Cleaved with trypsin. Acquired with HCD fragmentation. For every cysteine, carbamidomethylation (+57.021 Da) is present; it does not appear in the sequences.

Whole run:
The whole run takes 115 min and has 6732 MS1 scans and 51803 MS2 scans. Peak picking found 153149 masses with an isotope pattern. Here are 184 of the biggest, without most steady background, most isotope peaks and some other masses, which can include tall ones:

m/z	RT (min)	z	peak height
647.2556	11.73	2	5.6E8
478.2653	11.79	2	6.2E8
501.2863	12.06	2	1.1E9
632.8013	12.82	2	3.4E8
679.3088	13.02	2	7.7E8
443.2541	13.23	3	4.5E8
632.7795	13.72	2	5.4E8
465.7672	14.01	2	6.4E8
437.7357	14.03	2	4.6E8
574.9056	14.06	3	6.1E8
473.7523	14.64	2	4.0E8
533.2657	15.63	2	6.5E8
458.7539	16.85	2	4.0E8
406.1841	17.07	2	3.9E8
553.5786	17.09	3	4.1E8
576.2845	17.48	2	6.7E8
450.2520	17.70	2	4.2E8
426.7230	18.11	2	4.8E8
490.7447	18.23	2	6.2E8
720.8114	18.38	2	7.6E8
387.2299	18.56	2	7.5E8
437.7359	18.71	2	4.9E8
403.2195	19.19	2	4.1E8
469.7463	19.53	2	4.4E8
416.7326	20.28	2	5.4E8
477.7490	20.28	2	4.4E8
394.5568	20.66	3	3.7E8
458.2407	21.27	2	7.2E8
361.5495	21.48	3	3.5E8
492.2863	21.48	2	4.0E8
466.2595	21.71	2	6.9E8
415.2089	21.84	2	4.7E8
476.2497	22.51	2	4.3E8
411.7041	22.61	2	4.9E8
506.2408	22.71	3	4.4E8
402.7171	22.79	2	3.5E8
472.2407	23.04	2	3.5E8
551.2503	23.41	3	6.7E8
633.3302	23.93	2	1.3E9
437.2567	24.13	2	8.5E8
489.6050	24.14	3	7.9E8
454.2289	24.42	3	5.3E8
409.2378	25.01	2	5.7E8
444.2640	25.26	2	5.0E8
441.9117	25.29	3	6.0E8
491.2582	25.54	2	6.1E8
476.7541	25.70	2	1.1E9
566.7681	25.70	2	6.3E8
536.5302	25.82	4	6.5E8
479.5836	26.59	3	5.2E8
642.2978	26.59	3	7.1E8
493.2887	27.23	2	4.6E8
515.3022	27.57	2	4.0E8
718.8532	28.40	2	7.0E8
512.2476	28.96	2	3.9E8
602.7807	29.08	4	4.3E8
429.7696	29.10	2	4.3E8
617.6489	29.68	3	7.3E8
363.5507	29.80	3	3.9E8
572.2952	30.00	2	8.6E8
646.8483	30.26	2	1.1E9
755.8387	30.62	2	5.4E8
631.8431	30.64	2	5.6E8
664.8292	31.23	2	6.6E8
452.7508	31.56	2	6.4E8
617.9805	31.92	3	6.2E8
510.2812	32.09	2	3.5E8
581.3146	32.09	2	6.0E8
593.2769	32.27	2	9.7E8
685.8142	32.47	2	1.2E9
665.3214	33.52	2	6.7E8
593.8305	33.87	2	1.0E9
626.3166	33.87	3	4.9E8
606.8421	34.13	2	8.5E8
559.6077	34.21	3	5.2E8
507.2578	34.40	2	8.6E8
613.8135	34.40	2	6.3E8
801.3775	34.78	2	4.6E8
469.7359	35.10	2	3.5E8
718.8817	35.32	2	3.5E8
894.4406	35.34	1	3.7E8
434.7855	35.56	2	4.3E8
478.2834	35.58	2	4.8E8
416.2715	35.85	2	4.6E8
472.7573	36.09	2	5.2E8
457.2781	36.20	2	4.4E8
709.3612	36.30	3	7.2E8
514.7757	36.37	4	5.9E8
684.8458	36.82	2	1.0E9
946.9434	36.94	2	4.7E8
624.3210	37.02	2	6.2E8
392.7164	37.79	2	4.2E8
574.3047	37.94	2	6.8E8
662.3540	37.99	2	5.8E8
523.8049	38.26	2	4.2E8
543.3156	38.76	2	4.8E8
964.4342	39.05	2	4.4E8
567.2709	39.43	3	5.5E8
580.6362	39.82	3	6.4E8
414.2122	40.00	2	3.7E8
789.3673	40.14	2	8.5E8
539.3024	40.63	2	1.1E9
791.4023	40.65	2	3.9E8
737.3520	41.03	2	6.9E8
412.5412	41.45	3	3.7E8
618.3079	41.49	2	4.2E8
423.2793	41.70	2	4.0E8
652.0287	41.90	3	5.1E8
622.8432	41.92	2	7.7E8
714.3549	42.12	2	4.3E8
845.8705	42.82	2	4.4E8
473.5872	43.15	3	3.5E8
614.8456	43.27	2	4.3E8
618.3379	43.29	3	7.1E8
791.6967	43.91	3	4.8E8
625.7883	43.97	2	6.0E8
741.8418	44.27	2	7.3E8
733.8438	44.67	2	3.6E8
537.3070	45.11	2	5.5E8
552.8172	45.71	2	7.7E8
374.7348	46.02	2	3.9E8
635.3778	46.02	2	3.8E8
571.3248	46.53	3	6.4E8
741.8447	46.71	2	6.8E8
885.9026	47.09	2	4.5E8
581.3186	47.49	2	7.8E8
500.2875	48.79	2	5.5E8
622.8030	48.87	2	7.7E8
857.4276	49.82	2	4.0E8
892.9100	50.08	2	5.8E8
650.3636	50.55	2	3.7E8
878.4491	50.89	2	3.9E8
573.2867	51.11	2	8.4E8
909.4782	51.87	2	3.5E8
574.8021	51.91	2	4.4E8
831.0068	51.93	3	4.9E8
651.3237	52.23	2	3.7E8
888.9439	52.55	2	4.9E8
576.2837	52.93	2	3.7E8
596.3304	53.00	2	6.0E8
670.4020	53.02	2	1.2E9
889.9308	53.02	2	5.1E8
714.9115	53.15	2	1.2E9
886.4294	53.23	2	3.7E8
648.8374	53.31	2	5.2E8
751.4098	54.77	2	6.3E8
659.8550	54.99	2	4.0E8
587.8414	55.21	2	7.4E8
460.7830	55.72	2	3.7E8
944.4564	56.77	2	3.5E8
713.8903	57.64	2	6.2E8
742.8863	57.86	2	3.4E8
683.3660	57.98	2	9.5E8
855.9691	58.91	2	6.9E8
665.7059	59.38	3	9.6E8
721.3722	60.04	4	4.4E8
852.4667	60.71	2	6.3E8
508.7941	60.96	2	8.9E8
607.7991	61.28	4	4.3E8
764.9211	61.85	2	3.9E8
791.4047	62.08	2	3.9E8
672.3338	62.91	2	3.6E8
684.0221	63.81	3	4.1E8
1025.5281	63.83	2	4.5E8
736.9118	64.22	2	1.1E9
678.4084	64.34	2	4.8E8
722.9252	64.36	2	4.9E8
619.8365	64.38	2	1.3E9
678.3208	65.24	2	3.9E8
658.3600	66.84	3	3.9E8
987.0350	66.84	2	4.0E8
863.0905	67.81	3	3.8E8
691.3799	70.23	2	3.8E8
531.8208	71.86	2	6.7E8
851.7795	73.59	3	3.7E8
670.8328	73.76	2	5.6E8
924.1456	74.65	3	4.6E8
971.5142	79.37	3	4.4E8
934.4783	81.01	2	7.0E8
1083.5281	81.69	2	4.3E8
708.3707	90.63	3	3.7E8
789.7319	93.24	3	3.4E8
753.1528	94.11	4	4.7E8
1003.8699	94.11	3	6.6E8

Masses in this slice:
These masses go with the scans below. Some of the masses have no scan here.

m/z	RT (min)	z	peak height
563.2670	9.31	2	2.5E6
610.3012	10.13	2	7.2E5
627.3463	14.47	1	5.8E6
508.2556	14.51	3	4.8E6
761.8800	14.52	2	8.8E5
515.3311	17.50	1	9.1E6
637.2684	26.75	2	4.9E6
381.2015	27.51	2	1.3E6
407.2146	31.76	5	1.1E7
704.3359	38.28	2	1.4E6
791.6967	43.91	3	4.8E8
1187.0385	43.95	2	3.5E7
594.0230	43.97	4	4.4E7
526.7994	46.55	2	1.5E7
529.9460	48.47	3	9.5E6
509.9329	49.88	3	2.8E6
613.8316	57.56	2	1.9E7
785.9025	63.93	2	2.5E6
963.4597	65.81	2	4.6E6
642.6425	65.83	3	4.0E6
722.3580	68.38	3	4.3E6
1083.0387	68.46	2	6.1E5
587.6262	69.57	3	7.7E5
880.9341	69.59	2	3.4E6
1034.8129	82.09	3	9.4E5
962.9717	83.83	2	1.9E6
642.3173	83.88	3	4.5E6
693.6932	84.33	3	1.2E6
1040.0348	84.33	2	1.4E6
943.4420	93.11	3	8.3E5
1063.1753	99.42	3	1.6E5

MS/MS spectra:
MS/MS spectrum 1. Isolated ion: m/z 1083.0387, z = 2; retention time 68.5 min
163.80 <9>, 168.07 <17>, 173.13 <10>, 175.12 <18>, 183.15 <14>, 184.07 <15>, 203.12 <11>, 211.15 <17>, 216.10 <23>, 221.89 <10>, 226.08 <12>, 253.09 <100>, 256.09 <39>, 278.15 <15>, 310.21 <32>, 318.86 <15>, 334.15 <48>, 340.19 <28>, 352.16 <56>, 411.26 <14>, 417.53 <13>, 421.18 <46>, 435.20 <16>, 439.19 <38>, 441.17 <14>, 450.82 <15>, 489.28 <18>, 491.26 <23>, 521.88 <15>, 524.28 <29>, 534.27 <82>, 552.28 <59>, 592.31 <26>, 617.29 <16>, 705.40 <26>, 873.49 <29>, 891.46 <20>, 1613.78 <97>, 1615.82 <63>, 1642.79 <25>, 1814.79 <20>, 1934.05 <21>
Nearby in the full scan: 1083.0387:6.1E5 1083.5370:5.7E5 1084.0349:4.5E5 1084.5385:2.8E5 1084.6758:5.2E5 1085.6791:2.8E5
Match: HDVSLPLENYYELTNVMK (confidence 0.99)
Peaks accounted for: int(LP-CO) at 183.15 | int(LP) at 211.15 | int(TN) at 216.10 | b2 at 253.09 | y2 at 278.15 | b3-H2O at 334.15 | int(PLE) at 340.19 | b3 at 352.16 | int(SLPL) at 411.26 | b4-H2O at 421.18 | b4 at 439.19 | int(NYY) at 441.17 | y4 at 491.26 | a5 at 524.28 | b5-H2O at 534.27 | b5 at 552.28 | y5 at 592.31 | int(PLENY) at 617.29 | y6 at 705.40 | b8 at 891.46 | y13 at 1613.78

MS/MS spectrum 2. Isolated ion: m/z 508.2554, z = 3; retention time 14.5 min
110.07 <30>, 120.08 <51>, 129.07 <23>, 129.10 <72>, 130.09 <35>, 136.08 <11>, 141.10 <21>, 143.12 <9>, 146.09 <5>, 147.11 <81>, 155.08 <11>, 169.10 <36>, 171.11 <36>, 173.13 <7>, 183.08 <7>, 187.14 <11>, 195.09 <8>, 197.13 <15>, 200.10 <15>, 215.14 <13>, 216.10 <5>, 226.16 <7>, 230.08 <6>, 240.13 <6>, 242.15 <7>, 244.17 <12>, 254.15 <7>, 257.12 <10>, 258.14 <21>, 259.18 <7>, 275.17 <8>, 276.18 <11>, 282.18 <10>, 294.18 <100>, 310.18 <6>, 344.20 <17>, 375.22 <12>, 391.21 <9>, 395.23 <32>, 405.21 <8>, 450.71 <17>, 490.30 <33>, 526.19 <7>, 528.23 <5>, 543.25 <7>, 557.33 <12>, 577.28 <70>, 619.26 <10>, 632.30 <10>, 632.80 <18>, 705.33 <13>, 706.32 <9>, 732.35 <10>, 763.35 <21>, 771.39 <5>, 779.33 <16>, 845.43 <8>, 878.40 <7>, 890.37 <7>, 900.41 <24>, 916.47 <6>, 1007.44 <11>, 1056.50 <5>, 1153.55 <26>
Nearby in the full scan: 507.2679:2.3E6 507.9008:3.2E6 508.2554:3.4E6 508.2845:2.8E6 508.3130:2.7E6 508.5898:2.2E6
Match: LGAQPGVHGSEDVEK (confidence 0.99)
Peaks accounted for: immonium H at 110.07 | y1-H2O at 129.10 | y1-NH3 at 130.09 | a2 at 143.12 | y1 at 147.11 | b2 at 171.11 | b3 at 242.15 | int(PGV) at 254.15 | int(GAQ) at 257.12 | y2-H2O at 258.14 | y3 at 375.22 | int(PGVH) at 391.21 | y8(2+) at 450.71 | y11(2+) at 577.28 | y12-H2O(2+) at 632.30 | y12-NH3(2+) at 632.80 | y14(2+) at 705.33 | y6 at 706.32 | y7 at 763.35 | y8 at 900.41 | y10 at 1056.50 | y11 at 1153.55

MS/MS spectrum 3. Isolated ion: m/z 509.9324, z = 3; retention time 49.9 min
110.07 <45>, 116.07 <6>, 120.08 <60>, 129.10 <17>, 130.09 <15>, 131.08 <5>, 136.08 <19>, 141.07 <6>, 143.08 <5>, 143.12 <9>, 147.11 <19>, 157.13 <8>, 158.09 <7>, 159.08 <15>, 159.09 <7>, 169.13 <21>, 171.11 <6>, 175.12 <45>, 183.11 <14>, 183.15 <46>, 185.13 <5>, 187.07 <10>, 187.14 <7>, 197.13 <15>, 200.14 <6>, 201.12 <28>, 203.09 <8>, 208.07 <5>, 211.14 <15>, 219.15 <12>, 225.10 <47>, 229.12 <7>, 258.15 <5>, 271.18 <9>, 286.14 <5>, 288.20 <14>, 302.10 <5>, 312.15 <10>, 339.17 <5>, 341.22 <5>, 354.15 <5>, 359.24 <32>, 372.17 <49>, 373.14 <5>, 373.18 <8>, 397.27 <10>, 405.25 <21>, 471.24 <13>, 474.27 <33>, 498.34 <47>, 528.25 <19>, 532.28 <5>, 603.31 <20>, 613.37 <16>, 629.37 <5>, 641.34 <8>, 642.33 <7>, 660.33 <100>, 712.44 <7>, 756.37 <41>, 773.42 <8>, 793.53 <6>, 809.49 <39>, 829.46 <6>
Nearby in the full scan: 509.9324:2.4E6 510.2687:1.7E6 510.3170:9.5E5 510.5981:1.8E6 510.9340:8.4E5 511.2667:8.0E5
Match: unknown

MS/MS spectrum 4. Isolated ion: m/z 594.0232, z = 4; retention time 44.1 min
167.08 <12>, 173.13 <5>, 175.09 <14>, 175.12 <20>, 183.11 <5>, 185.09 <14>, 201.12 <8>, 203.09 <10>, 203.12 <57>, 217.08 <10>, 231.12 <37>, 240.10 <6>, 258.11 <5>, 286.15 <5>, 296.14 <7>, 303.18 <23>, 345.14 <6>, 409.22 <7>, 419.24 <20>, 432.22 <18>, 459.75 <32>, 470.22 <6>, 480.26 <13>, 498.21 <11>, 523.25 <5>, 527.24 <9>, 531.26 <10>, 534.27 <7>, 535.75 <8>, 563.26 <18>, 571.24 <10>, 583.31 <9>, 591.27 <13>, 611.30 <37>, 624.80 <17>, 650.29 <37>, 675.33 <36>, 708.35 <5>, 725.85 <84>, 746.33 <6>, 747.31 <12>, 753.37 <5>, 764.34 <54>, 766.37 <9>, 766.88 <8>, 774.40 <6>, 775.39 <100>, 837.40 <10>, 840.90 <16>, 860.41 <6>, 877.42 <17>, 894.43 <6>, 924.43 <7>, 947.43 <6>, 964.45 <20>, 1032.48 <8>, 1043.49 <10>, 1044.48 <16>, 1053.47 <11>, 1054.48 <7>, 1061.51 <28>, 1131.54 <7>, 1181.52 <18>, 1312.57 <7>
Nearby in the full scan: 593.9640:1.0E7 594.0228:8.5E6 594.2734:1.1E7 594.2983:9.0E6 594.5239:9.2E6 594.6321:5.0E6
Match: MAASHLPESEQMPSLNSMEQR (confidence 0.99)
Peaks accounted for: int(PS-H2O) at 167.08 | int(SL-CO) at 173.13 | a2 at 175.09 | y1 at 175.12 | int(SL-H2O) at 183.11 | int(PS) at 185.09 | int(SL) at 201.12 | b2 at 203.09 | int(ES) at 217.08 | int(EQ-H2O) at 240.10 | int(EQ) at 258.11 | y2-NH3 at 286.15 | int(ASH) at 296.14 | y2 at 303.18 | int(SEQ) at 345.14 | int(ASHL) at 409.22 | y3 at 432.22 | a5 at 470.22 | b5 at 498.21 | b10(2+) at 527.24 | y9(2+) at 531.26 | y4 at 563.26 | int(PESEQ) at 571.24 | a6 at 583.31 | b11(2+) at 591.27 | b6 at 611.30 | y5 at 650.29 | b7 at 708.35 | y6-H2O at 746.33 | y6-NH3 at 747.31 | y6 at 764.34 | b8 at 837.40 | y7 at 877.42 | b9 at 924.43 | y8-NH3 at 947.43 | y8 at 964.45 | y9-H2O at 1043.49 | y9-NH3 at 1044.48 | b10 at 1053.47 | y9 at 1061.51 | b11 at 1181.52 | b12 at 1312.57

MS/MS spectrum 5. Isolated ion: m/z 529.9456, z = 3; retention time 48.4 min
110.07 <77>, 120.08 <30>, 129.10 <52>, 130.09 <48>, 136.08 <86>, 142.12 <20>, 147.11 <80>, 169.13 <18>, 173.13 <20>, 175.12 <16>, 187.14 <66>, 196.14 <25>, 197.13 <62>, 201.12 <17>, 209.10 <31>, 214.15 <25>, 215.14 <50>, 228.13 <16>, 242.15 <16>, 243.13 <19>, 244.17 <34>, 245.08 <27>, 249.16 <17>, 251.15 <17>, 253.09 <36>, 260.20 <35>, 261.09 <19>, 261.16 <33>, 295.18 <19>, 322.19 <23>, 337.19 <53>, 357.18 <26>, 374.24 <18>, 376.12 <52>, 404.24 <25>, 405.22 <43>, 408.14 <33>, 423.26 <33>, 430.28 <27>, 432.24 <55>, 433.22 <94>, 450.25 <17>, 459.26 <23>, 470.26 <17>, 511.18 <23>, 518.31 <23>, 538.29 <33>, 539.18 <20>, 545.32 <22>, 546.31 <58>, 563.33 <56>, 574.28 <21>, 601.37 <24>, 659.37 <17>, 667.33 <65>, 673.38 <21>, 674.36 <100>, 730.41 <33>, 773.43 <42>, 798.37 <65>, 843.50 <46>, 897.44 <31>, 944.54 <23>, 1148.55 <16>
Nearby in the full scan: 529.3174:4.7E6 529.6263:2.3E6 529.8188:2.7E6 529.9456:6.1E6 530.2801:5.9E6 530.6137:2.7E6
Match: QLAHLQVMEDYIK (confidence 0.99)
Peaks accounted for: immonium H at 110.07 | y1-H2O at 129.10 | y1-NH3 at 130.09 | immonium Y at 136.08 | y1 at 147.11 | int(AH) at 209.10 | a2 at 214.15 | int(QV) at 228.13 | b2 at 242.15 | int(ED) at 245.08 | int(HL) at 251.15 | y2 at 260.20 | int(ME) at 261.09 | b3-H2O at 295.18 | int(LAH) at 322.19 | b6-H2O(2+) at 337.19 | int(MED) at 376.12 | int(EDY) at 408.14 | y3 at 423.26 | b4-H2O at 432.24 | b4-NH3 at 433.22 | b4 at 450.25 | y4 at 538.29 | int(MEDY) at 539.18 | b5-H2O at 545.32 | b5-NH3 at 546.31 | b5 at 563.33 | b10-H2O(2+) at 574.28 | y5 at 667.33 | b6-H2O at 673.38 | b6-NH3 at 674.36 | b7-NH3 at 773.43 | y6 at 798.37 | y7 at 897.44 | b10-NH3 at 1148.55

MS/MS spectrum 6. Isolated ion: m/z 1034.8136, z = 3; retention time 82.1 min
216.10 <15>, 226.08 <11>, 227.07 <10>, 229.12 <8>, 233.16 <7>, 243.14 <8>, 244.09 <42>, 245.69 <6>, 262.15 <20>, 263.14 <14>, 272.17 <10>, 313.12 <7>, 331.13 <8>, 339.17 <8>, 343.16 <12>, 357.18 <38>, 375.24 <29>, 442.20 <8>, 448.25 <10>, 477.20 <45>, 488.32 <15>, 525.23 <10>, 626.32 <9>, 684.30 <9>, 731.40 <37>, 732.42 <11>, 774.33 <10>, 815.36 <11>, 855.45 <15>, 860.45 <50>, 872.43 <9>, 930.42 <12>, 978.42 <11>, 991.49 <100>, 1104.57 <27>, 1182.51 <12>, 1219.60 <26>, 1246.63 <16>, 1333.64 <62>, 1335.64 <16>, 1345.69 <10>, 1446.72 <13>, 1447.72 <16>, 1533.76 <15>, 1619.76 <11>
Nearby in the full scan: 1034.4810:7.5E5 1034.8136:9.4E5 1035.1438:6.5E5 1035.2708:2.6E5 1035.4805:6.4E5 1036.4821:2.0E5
Match: QDLPTYDYWGTNNSLNDIMENEILSR selected as M+1 (confidence 0.95)
Peaks accounted for: a2 at 216.10 | b2-H2O at 226.08 | b2-NH3 at 227.07 | int(DL) at 229.12 | int(EI) at 243.14 | b2 at 244.09 | y2 at 262.15 | b3-H2O at 339.17 | int(LND) at 343.16 | b3 at 357.18 | y3 at 375.24 | int(PTYD) at 477.20 | y4 at 488.32 | y6 at 731.40 | b7-H2O at 815.36 | y7 at 860.45 | b8-H2O at 978.42 | y8 at 991.49 | y9 at 1104.57 | b9 at 1182.51 | y10 at 1219.60 | y11 at 1333.64 | y12 at 1446.72 | y12 isotope at 1447.72 | y13 at 1533.76

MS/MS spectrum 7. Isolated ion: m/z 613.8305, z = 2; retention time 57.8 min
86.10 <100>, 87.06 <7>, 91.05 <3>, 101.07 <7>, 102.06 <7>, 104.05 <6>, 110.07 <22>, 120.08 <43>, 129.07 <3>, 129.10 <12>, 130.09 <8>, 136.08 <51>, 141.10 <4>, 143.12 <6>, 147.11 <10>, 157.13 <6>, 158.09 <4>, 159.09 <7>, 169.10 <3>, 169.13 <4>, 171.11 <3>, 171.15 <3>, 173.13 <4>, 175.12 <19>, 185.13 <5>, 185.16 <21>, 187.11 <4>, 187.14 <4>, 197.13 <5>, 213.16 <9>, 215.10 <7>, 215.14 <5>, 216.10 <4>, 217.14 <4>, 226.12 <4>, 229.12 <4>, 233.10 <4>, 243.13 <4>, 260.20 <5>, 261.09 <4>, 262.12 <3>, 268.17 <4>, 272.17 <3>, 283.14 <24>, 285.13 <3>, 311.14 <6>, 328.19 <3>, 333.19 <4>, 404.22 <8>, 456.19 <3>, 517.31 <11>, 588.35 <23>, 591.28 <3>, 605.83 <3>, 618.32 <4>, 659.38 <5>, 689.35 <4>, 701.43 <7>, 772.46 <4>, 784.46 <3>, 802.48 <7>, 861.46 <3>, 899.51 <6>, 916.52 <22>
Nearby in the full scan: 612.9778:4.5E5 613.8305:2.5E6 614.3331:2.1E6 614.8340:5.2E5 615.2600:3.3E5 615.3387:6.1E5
Match: YFNTLALAGTR (confidence 0.99)
Peaks accounted for: immonium L/I at 86.10 | immonium N at 87.06 | int(AG-CO) at 101.07 | immonium F at 120.08 | int(AG) at 129.07 | immonium Y at 136.08 | int(LA-CO) at 157.13 | y1-NH3 at 158.09 | y1 at 175.12 | int(LA) at 185.13 | int(TL-CO) at 187.14 | int(TL-H2O) at 197.13 | int(TL) at 215.14 | int(NT) at 216.10 | int(FN) at 262.12 | a2 at 283.14 | b2 at 311.14 | y3 at 333.19 | y4 at 404.22 | y5 at 517.31 | y6 at 588.35 | y7 at 701.43 | y8 at 802.48 | y9 at 916.52

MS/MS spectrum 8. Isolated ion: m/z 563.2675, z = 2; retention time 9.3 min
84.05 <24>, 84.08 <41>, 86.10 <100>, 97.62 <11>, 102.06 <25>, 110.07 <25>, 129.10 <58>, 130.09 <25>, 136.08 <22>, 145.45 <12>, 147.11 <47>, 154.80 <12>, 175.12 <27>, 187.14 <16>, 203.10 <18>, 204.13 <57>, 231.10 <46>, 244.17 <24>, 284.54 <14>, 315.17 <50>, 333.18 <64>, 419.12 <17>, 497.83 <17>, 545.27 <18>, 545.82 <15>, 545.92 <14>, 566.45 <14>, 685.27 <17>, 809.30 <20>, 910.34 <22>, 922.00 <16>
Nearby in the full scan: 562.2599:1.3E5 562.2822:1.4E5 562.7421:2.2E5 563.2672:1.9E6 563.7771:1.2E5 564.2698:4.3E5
Match: unknown

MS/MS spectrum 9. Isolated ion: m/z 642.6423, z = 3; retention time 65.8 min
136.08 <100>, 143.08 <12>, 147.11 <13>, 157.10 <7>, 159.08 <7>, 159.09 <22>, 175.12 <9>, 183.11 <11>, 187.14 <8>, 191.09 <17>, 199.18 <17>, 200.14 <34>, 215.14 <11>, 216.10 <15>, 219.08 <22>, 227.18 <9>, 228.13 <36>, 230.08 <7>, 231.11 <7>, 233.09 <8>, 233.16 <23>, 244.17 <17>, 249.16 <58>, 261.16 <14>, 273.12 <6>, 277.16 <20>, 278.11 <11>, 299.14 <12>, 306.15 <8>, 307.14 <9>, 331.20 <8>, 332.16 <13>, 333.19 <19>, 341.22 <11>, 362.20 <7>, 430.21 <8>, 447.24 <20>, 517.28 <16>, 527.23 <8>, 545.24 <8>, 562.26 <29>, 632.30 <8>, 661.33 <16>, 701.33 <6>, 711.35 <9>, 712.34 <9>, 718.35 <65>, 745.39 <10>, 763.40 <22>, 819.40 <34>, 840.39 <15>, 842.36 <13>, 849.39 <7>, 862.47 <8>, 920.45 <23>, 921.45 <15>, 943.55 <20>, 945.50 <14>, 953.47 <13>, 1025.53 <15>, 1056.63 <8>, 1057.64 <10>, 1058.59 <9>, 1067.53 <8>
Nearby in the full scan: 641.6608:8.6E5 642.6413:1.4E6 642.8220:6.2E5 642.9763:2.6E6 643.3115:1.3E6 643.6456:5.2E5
Match: IYYNTGFFTTGVDNWK (confidence 0.99)
Peaks accounted for: immonium Y at 136.08 | y1 at 147.11 | int(GV) at 157.10 | int(TG) at 159.08 | immonium W at 159.09 | int(NT) at 216.10 | int(DN) at 230.08 | a2 at 249.16 | y4-NH3(2+) at 273.12 | b2 at 277.16 | int(YN) at 278.11 | int(TGF) at 306.15 | y2 at 333.19 | y3-NH3 at 430.21 | y3 at 447.24 | y4-NH3 at 545.24 | y4 at 562.26 | y5 at 661.33 | y6-NH3 at 701.33 | b6 at 712.34 | y6 at 718.35 | y7 at 819.40 | y8 at 920.45

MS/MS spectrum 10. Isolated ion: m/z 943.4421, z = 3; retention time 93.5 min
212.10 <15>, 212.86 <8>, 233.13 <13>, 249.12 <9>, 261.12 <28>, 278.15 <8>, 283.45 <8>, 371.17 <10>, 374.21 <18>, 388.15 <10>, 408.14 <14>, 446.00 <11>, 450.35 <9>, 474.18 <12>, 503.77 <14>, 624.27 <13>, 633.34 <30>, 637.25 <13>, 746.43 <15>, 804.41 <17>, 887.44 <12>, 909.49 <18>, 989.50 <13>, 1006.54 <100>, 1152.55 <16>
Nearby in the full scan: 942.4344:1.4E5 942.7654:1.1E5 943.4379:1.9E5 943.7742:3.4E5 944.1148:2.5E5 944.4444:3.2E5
Match: YEDSAAPNPFCSPWSIPYILQNMK (confidence 0.90)
Peaks accounted for: int(PN) at 212.10 | y2-NH3 at 261.12 | y2 at 278.15 | int(SPW) at 371.17 | int(IPY) at 374.21 | b3 at 408.14 | y8(2+) at 503.77 | y5 at 633.34 | b6 at 637.25 | y6 at 746.43 | y7 at 909.49 | y8-NH3 at 989.50 | y8 at 1006.54

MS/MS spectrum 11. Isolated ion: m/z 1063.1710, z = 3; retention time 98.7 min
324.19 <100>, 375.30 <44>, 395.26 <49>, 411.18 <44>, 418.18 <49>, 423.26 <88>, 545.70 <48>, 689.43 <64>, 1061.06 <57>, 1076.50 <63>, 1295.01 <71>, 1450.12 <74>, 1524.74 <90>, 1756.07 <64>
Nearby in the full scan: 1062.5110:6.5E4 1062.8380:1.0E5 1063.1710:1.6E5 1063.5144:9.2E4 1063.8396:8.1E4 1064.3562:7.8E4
Match: no confident match

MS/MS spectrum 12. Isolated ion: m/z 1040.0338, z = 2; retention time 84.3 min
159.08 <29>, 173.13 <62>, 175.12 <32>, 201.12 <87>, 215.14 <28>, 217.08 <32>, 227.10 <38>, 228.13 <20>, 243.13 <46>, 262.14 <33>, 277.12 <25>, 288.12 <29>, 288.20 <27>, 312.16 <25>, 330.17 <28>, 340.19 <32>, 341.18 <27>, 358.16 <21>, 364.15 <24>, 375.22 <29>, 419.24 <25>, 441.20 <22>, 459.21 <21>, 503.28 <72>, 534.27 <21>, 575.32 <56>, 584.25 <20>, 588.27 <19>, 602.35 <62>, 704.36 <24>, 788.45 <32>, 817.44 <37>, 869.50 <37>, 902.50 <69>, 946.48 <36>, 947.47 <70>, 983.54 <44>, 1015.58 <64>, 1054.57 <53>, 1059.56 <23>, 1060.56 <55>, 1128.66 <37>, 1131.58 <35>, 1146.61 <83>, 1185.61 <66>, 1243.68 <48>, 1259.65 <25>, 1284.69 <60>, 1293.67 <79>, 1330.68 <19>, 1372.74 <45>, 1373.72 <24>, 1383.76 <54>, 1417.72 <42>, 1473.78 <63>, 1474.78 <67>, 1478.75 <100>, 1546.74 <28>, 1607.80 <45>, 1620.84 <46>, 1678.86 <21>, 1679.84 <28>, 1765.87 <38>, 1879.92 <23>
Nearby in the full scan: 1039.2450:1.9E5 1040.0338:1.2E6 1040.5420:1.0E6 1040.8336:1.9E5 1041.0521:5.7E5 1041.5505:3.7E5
Match: LESEFTEDLLNSVVQLDK (confidence 0.99)
Peaks accounted for: a2 at 215.14 | b2 at 243.13 | y2 at 262.14 | b3-H2O at 312.16 | b3 at 330.17 | int(EDL) at 358.16 | int(SEF) at 364.15 | y3 at 375.22 | b4-H2O at 441.20 | b4 at 459.21 | y4 at 503.28 | b5-H2O at 588.27 | y5 at 602.35 | y7 at 788.45 | y8 at 902.50 | y9 at 1015.58 | y10 at 1128.66 | y11 at 1243.68 | y12 at 1372.74 | y13 at 1473.78 | y13 isotope at 1474.78 | y14 at 1620.84

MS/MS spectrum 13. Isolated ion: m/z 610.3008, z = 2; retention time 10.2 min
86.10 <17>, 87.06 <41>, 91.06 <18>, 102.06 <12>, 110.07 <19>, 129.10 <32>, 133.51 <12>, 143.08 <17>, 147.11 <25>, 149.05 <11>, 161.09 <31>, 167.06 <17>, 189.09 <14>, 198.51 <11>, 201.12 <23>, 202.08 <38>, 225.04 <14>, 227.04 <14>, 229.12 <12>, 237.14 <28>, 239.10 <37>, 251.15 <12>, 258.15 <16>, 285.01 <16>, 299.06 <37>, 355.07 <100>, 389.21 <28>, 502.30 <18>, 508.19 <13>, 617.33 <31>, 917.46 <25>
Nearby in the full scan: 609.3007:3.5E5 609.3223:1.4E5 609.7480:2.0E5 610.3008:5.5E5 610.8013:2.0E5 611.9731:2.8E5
Match: TSNSNVDINQK (confidence 0.99)
Peaks accounted for: immonium L/I at 86.10 | immonium N at 87.06 | y1-H2O at 129.10 | y1 at 147.11 | a2 at 161.09 | b2 at 189.09 | y2-NH3 at 258.15 | y3 at 389.21 | y4 at 502.30 | y5 at 617.33 | y8 at 917.46

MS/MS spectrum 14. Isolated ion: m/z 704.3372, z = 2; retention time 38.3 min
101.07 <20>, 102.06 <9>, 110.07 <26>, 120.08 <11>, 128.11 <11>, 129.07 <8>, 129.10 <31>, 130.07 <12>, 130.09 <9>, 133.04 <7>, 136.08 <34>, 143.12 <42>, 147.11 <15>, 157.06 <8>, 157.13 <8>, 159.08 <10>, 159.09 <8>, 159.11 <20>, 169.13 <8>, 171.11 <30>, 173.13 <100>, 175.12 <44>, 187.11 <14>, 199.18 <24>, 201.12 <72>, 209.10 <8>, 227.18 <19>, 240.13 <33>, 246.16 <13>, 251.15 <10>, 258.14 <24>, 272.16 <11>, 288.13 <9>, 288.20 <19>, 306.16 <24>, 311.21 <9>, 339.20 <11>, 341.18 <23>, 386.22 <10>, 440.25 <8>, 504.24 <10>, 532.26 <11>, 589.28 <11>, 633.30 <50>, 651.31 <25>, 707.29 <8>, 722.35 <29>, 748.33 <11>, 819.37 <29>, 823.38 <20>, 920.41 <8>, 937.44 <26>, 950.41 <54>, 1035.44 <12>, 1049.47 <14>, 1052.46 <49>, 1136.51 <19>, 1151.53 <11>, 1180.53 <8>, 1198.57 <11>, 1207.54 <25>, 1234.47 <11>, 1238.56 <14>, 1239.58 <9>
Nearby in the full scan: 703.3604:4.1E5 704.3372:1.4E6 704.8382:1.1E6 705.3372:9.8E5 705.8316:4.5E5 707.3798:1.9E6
Match: TVASVMADTPEMR (confidence 0.99)
Peaks accounted for: immonium E at 102.06 | a2 at 173.13 | y1 at 175.12 | b2 at 201.12 | int(VAS-H2O) at 240.13 | int(VAS) at 258.14 | b3 at 272.16 | y2 at 306.16 | b4-H2O at 341.18 | b5-H2O at 440.25 | y4 at 532.26 | y5 at 633.30 | y6 at 748.33 | y7 at 819.37 | y8 at 950.41 | y9 at 1049.47 | y10 at 1136.51 | y11 at 1207.54

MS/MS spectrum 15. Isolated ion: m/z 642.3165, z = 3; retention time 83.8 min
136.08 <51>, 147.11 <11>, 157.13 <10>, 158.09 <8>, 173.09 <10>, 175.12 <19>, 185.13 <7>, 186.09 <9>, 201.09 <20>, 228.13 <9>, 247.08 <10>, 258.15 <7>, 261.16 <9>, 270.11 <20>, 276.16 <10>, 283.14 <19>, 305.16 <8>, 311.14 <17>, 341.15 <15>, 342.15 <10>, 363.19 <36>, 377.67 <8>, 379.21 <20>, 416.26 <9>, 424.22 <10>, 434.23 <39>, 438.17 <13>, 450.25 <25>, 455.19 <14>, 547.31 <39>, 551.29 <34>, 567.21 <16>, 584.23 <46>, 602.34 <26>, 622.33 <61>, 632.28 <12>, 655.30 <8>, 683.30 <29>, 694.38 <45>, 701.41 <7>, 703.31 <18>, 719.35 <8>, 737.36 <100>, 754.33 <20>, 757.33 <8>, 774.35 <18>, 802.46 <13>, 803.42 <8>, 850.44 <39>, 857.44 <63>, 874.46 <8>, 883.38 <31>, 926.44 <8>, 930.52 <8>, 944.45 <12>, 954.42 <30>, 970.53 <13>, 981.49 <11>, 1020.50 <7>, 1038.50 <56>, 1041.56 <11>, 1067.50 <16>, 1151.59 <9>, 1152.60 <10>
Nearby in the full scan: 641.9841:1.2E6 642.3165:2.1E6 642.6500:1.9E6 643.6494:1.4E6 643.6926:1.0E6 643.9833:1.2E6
Match: MDTGLNAAIGMIDATAGFR (confidence 0.99)
Peaks accounted for: y1-NH3 at 158.09 | y1 at 175.12 | b2 at 247.08 | y2-NH3 at 305.16 | y3 at 379.21 | y4 at 450.25 | y5 at 551.29 | y6 at 622.33 | b6 at 632.28 | b7 at 703.31 | y7-H2O at 719.35 | y7 at 737.36 | b8-NH3 at 757.33 | b8 at 774.35 | y8 at 850.44 | b10-H2O at 926.44 | b10 at 944.45 | y9 at 981.49 | y10-H2O at 1020.50 | y10 at 1038.50 | y11 at 1151.59 | y11 isotope at 1152.60
Another precursor seems to contribute: PGDANEVAEAIYFLASEK [z=3] - y1 at 147.11 | b3 at 270.11 | y2 at 276.16 | b4 at 341.15 | y3 at 363.19 | y4 at 434.23 | b5 at 455.19 | y5 at 547.31 | b6 at 584.23 | b7 at 683.30 | y6 at 694.38 | b8 at 754.33 | y7 at 857.44 | b9 at 883.38 | b10 at 954.42 | y8 at 970.53 | y9 at 1041.56 | b11 at 1067.50

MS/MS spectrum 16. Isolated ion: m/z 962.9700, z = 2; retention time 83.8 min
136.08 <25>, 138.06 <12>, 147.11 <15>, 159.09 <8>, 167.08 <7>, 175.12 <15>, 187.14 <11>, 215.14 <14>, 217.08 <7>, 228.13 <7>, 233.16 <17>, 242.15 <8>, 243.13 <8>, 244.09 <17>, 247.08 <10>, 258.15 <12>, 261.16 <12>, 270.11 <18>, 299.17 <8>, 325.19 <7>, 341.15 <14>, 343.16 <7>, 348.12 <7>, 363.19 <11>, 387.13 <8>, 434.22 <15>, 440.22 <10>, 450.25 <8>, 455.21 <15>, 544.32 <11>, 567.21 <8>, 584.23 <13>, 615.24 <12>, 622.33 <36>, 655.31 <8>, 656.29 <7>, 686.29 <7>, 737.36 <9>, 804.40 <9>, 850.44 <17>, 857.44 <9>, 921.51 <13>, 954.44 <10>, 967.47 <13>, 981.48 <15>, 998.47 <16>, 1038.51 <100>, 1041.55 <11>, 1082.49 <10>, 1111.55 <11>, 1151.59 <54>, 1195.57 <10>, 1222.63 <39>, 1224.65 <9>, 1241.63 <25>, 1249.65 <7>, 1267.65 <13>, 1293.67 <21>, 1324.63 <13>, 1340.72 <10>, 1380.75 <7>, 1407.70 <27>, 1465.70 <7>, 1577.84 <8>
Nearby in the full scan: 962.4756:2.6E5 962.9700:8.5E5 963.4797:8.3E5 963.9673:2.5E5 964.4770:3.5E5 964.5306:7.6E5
Same neutral mass as scan 15, in a different charge state and at about the same time. Shared peaks include that scan's y1, y4, y6, y7, y8, y9, y10 and y11.
Match: MDTGLNAAIGMIDATAGFR (confidence 0.99)
Peaks accounted for: y1 at 175.12 | int(DT) at 217.08 | int(LN) at 228.13 | int(AIG) at 242.15 | b2 at 247.08 | int(LNA) at 299.17 | b3 at 348.12 | b4-H2O at 387.13 | y4 at 450.25 | b6-NH3 at 615.24 | y6 at 622.33 | b7-NH3 at 686.29 | y7 at 737.36 | y8 at 850.44 | prec-NH3(2+) at 954.44 | y9 at 981.48 | y10 at 1038.51 | y11 at 1151.59 | y12 at 1222.63 | y13 at 1293.67 | y14 at 1407.70 | y16 at 1577.84

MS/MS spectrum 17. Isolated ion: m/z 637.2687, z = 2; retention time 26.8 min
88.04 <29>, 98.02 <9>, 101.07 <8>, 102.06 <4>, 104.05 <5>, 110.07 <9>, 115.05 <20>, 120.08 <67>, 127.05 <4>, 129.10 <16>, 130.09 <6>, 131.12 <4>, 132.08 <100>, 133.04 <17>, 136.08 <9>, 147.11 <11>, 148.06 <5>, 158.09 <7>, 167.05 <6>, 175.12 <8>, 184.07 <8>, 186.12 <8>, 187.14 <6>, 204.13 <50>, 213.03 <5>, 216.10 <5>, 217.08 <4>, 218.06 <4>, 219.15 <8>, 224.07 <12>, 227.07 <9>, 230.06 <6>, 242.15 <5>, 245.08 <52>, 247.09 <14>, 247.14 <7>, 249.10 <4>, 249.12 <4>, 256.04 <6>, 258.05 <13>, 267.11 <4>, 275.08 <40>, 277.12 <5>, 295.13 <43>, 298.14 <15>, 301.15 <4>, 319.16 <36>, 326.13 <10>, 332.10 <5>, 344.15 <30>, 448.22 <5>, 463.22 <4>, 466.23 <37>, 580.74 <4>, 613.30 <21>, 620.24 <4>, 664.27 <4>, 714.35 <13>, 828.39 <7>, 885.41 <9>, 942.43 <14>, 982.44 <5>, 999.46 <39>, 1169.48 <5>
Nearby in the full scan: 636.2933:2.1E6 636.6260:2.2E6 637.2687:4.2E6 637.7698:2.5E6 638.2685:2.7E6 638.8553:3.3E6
Match: NCGGGNTFFDGK (confidence 0.99)
Peaks accounted for: immonium D at 88.04 | int(GG) at 115.05 | immonium F at 120.08 | y1-H2O at 129.10 | y1-NH3 at 130.09 | immonium C(cam) at 133.04 | y1 at 147.11 | y2-H2O at 186.12 | y2 at 204.13 | int(NT) at 216.10 | int(CG) at 218.06 | a2 at 247.09 | int(TF) at 249.12 | b2-NH3 at 258.05 | b2 at 275.08 | y3-H2O at 301.15 | y3 at 319.16 | b3 at 332.10 | y4-H2O at 448.22 | y4 at 466.23 | y5 at 613.30 | y6 at 714.35 | y7 at 828.39 | y8 at 885.41 | y9 at 942.43 | y10 at 999.46

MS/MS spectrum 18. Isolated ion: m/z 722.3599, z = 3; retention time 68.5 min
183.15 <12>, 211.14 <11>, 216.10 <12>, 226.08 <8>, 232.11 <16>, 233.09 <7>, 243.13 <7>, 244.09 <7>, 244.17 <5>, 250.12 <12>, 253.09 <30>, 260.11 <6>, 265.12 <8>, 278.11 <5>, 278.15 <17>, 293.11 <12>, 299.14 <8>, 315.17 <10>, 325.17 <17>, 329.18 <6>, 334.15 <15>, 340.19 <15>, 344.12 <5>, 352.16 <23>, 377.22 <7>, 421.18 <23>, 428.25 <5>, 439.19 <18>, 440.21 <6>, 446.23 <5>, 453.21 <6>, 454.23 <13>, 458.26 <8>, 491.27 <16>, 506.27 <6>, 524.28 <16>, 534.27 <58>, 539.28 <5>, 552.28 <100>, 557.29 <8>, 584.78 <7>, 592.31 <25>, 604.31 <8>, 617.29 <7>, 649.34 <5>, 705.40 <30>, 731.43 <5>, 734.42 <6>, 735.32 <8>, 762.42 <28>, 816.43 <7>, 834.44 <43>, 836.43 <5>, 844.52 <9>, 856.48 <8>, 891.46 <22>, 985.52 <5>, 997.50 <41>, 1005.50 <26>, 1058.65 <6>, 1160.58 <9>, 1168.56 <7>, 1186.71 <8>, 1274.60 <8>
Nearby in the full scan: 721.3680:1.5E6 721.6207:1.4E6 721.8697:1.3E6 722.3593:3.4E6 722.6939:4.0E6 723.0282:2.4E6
Same neutral mass as scan 1, at another charge and at about the same time. Shared peaks include scan 1's b3, b4, b5, b8, y2, y4, y5 and y6.
Match: HDVSLPLENYYELTNVMK (confidence 0.99)
Peaks accounted for: int(LP-CO) at 183.15 | int(LP) at 211.14 | int(TN) at 216.10 | int(EN-H2O) at 226.08 | int(LE) at 243.13 | int(EN) at 244.09 | int(NY-CO) at 250.12 | b2 at 253.09 | int(YE-CO) at 265.12 | int(NY) at 278.11 | y2 at 278.15 | int(YE) at 293.11 | int(TNV) at 315.17 | b6(2+) at 325.17 | int(LTN) at 329.18 | b3-H2O at 334.15 | int(PLE) at 340.19 | b3 at 352.16 | y3 at 377.22 | b4-H2O at 421.18 | int(LTNV) at 428.25 | b4 at 439.19 | b8(2+) at 446.23 | int(PLEN) at 454.23 | y4 at 491.27 | a5 at 524.28 | b5-H2O at 534.27 | b5 at 552.28 | b10(2+) at 584.78 | y5 at 592.31 | int(PLENY) at 617.29 | b6 at 649.34 | y6 at 705.40 | b7 at 762.42 | y7-H2O at 816.43 | y7 at 834.44 | b8 at 891.46 | y8 at 997.50 | b9 at 1005.50 | y9 at 1160.58 | b10 at 1168.56 | y10 at 1274.60

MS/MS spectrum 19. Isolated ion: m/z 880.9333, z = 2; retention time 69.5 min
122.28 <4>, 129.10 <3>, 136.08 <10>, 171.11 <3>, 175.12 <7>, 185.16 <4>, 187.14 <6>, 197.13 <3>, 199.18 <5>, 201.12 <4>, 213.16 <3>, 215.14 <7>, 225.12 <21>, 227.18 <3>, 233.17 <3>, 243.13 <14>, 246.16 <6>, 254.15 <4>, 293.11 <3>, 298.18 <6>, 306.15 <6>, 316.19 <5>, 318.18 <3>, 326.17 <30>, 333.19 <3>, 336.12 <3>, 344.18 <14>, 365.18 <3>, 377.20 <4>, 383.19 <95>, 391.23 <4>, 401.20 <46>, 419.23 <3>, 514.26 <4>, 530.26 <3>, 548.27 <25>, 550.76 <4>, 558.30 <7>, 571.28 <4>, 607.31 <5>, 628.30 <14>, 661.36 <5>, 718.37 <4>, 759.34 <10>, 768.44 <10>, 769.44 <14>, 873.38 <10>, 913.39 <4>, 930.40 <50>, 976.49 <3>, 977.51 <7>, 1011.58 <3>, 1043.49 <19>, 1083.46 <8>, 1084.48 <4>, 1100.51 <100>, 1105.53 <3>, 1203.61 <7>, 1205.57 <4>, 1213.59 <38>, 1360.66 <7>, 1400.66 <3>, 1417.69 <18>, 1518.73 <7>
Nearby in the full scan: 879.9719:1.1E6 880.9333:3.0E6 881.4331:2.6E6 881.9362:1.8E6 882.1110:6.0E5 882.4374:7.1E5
Match: [+42.0106]-SLTGFIGLGNMGGHMAR (confidence 0.99)
Peaks accounted for: int(IG) at 171.11 | y1 at 175.12 | a2 at 215.14 | b2-H2O at 225.12 | b2 at 243.13 | y2 at 246.16 | int(TGF) at 306.15 | a3 at 316.19 | int(GFI) at 318.18 | b3-H2O at 326.17 | b3 at 344.18 | y3 at 377.20 | b4-H2O at 383.19 | b4 at 401.20 | int(LTGF) at 419.23 | y4 at 514.26 | b5-H2O at 530.26 | b5 at 548.27 | y11(2+) at 550.76 | y5 at 571.28 | y12(2+) at 607.31 | y6 at 628.30 | b6 at 661.36 | y7 at 759.34 | y8 at 873.38 | y9-NH3 at 913.39 | y9 at 930.40 | y10 at 1043.49 | y11 at 1100.51 | y12 at 1213.59 | y13 at 1360.66 | y14-NH3 at 1400.66 | y14 at 1417.69 | y15 at 1518.73

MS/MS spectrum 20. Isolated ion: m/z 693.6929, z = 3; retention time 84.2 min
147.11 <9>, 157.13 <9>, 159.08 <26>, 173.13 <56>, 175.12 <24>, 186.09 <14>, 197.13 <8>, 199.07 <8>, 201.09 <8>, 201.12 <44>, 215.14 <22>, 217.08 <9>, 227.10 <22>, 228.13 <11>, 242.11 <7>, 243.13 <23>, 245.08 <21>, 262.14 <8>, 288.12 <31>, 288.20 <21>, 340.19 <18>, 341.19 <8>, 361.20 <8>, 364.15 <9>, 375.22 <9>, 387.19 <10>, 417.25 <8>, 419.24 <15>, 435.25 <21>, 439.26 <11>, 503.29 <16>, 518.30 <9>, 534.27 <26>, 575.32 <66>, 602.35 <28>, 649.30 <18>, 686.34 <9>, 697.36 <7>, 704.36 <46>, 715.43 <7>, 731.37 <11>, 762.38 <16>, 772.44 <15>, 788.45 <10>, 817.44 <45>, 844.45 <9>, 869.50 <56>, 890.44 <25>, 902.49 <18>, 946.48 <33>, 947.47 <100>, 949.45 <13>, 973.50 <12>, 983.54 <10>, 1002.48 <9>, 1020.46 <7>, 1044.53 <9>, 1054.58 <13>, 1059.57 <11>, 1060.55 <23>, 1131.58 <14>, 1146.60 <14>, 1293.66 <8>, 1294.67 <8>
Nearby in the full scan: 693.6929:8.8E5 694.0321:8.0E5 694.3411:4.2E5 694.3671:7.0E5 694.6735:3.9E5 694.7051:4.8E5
The same neutral mass as scan 12, at another charge and at about the same time. Shared peaks include scan 12's b2, y2, y3, y4, y5, y7 and y8.
Match: LESEFTEDLLNSVVQLDK (confidence 0.90)
Peaks accounted for: y1 at 147.11 | a2 at 215.14 | b2 at 243.13 | y2 at 262.14 | y3 at 375.22 | y4 at 503.29 | y5 at 602.35 | y7 at 788.45 | y8 at 902.49
Another precursor seems to contribute: EDLPEIVVMANPGLQIWR [z=3] - y1 at 175.12 | b2 at 245.08 | y2 at 361.20 | y5 at 715.43 | y6 at 772.44 | y7 at 869.50 | y8 at 983.54 | y9 at 1054.58

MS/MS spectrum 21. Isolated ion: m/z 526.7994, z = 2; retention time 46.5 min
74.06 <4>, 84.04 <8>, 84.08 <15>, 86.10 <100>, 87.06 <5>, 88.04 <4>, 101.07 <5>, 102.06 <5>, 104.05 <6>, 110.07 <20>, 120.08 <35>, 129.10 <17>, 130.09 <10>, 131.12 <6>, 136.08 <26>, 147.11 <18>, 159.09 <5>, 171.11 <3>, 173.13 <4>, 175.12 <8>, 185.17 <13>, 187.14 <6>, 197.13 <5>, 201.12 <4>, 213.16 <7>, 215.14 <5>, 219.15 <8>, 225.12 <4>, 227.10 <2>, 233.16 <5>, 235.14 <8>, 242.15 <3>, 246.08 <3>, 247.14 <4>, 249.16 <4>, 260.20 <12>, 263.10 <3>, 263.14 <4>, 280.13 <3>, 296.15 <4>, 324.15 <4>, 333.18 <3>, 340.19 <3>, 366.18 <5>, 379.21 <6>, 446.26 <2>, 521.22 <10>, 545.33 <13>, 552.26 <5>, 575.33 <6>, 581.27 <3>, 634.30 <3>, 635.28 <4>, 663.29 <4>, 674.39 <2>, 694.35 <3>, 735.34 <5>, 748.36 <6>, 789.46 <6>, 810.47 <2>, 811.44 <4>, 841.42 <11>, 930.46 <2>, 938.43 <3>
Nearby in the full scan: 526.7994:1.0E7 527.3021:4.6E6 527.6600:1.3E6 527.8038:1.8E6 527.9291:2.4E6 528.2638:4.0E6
Match: none found

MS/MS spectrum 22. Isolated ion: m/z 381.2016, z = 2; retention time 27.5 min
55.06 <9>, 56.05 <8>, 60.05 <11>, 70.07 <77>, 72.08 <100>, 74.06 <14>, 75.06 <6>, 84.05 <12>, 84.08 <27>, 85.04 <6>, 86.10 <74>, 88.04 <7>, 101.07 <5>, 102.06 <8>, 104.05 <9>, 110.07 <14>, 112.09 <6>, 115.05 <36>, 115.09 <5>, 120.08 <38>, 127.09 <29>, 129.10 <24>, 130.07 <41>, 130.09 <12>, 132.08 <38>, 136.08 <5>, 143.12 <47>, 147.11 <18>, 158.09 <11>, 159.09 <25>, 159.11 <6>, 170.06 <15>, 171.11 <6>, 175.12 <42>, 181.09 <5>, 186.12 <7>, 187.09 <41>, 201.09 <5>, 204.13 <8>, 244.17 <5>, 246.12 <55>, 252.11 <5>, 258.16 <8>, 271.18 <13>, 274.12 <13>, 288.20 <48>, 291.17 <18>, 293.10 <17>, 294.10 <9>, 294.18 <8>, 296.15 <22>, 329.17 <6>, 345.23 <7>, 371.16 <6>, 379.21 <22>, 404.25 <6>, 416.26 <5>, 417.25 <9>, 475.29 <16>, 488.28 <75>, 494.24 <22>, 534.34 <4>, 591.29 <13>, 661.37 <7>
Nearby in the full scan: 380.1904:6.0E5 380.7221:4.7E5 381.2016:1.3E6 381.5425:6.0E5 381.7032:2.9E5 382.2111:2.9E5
Match: EAMAALR (confidence 0.10); else EAMAAIR (confidence 0.10); else GIPDGFR (confidence 0.10)
Peaks accounted for (first sequence): immonium E-H2O at 84.05 | immonium L/I at 86.10 | a1 at 102.06 | immonium M at 104.05 | immonium R-NH3 at 112.09 | y1-NH3 at 158.09 | y1 at 175.12 | b2 at 201.09 | y2-NH3 at 271.18 | y2 at 288.20

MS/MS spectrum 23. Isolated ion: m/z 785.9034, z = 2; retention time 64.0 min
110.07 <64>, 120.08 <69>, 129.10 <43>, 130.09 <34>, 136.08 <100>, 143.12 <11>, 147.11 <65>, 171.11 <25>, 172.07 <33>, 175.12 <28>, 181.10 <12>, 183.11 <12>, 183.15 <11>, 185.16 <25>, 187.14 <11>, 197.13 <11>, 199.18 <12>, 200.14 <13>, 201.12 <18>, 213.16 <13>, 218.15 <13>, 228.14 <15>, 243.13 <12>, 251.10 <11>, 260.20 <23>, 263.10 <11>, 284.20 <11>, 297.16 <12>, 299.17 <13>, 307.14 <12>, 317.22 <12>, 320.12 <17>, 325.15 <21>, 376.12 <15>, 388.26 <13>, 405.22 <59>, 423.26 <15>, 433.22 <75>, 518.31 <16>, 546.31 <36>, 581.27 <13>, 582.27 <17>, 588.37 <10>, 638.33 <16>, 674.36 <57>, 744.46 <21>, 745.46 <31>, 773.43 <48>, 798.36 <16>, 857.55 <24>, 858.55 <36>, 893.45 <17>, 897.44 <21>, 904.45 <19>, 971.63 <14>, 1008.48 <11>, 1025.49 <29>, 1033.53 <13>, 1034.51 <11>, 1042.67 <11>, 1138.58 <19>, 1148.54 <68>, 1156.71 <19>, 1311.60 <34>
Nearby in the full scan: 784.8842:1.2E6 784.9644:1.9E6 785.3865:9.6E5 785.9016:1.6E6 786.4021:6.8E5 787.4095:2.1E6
Relative to scan 5, the neutral mass is about 17.02 Da lighter. Recurring here: scan 5's y1, y2, y3, y6 and y7. Moved by the same mass: that scan's b4 to 433.22, b5 to 546.31.
Match: [-17.0265]-QLAHLQVMEDYIK (confidence 0.99)
Peaks accounted for: immonium H at 110.07 | y1-H2O at 129.10 | y1-NH3 at 130.09 | immonium Y at 136.08 | y1 at 147.11 | a2 at 197.13 | int(QV-CO) at 200.14 | int(QV) at 228.14 | y2 at 260.20 | int(MED) at 376.12 | a4 at 405.22 | y3 at 423.26 | b4 at 433.22 | a5 at 518.31 | b5 at 546.31 | y10(2+) at 638.33 | b6 at 674.36 | b7 at 773.43 | y6 at 798.36 | y7 at 897.44 | y8-NH3 at 1008.48 | y8 at 1025.49 | y9 at 1138.58 | b10 at 1148.54 | b11 at 1311.60
Another precursor seems to contribute: GNLGANAILGVSLAVAK [z=2] - b2 at 172.07 | y2 at 218.15 | y3 at 317.22 | y4 at 388.26 | y8 at 744.46 | y9 at 857.55

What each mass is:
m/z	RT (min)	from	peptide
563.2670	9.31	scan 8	unknown
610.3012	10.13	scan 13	TSNSNVDINQK
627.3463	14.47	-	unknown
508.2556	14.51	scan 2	LGAQPGVHGSEDVEK
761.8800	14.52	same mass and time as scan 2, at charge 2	LGAQPGVHGSEDVEK
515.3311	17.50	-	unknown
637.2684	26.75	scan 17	NCGGGNTFFDGK
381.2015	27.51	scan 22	EAMAALR (only a guess)
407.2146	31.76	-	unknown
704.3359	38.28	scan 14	TVASVMADTPEMR
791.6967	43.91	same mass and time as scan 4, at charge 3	MAASHLPESEQMPSLNSMEQR
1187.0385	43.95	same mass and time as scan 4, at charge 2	MAASHLPESEQMPSLNSMEQR
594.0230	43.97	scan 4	MAASHLPESEQMPSLNSMEQR
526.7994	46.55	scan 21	unknown
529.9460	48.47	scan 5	QLAHLQVMEDYIK
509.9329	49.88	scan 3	unknown
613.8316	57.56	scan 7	YFNTLALAGTR
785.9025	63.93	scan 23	[-17.0265]-QLAHLQVMEDYIK
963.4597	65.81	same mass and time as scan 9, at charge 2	IYYNTGFFTTGVDNWK
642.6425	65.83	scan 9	IYYNTGFFTTGVDNWK
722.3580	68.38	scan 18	HDVSLPLENYYELTNVMK
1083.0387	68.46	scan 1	HDVSLPLENYYELTNVMK
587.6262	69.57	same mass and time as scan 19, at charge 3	[+42.0106]-SLTGFIGLGNMGGHMAR
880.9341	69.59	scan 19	[+42.0106]-SLTGFIGLGNMGGHMAR
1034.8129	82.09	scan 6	QDLPTYDYWGTNNSLNDIMENEILSR selected as M+1
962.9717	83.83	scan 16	MDTGLNAAIGMIDATAGFR
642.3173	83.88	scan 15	MDTGLNAAIGMIDATAGFR
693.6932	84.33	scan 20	LESEFTEDLLNSVVQLDK
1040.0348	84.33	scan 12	LESEFTEDLLNSVVQLDK
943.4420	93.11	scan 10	YEDSAAPNPFCSPWSIPYILQNMK
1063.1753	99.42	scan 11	unknown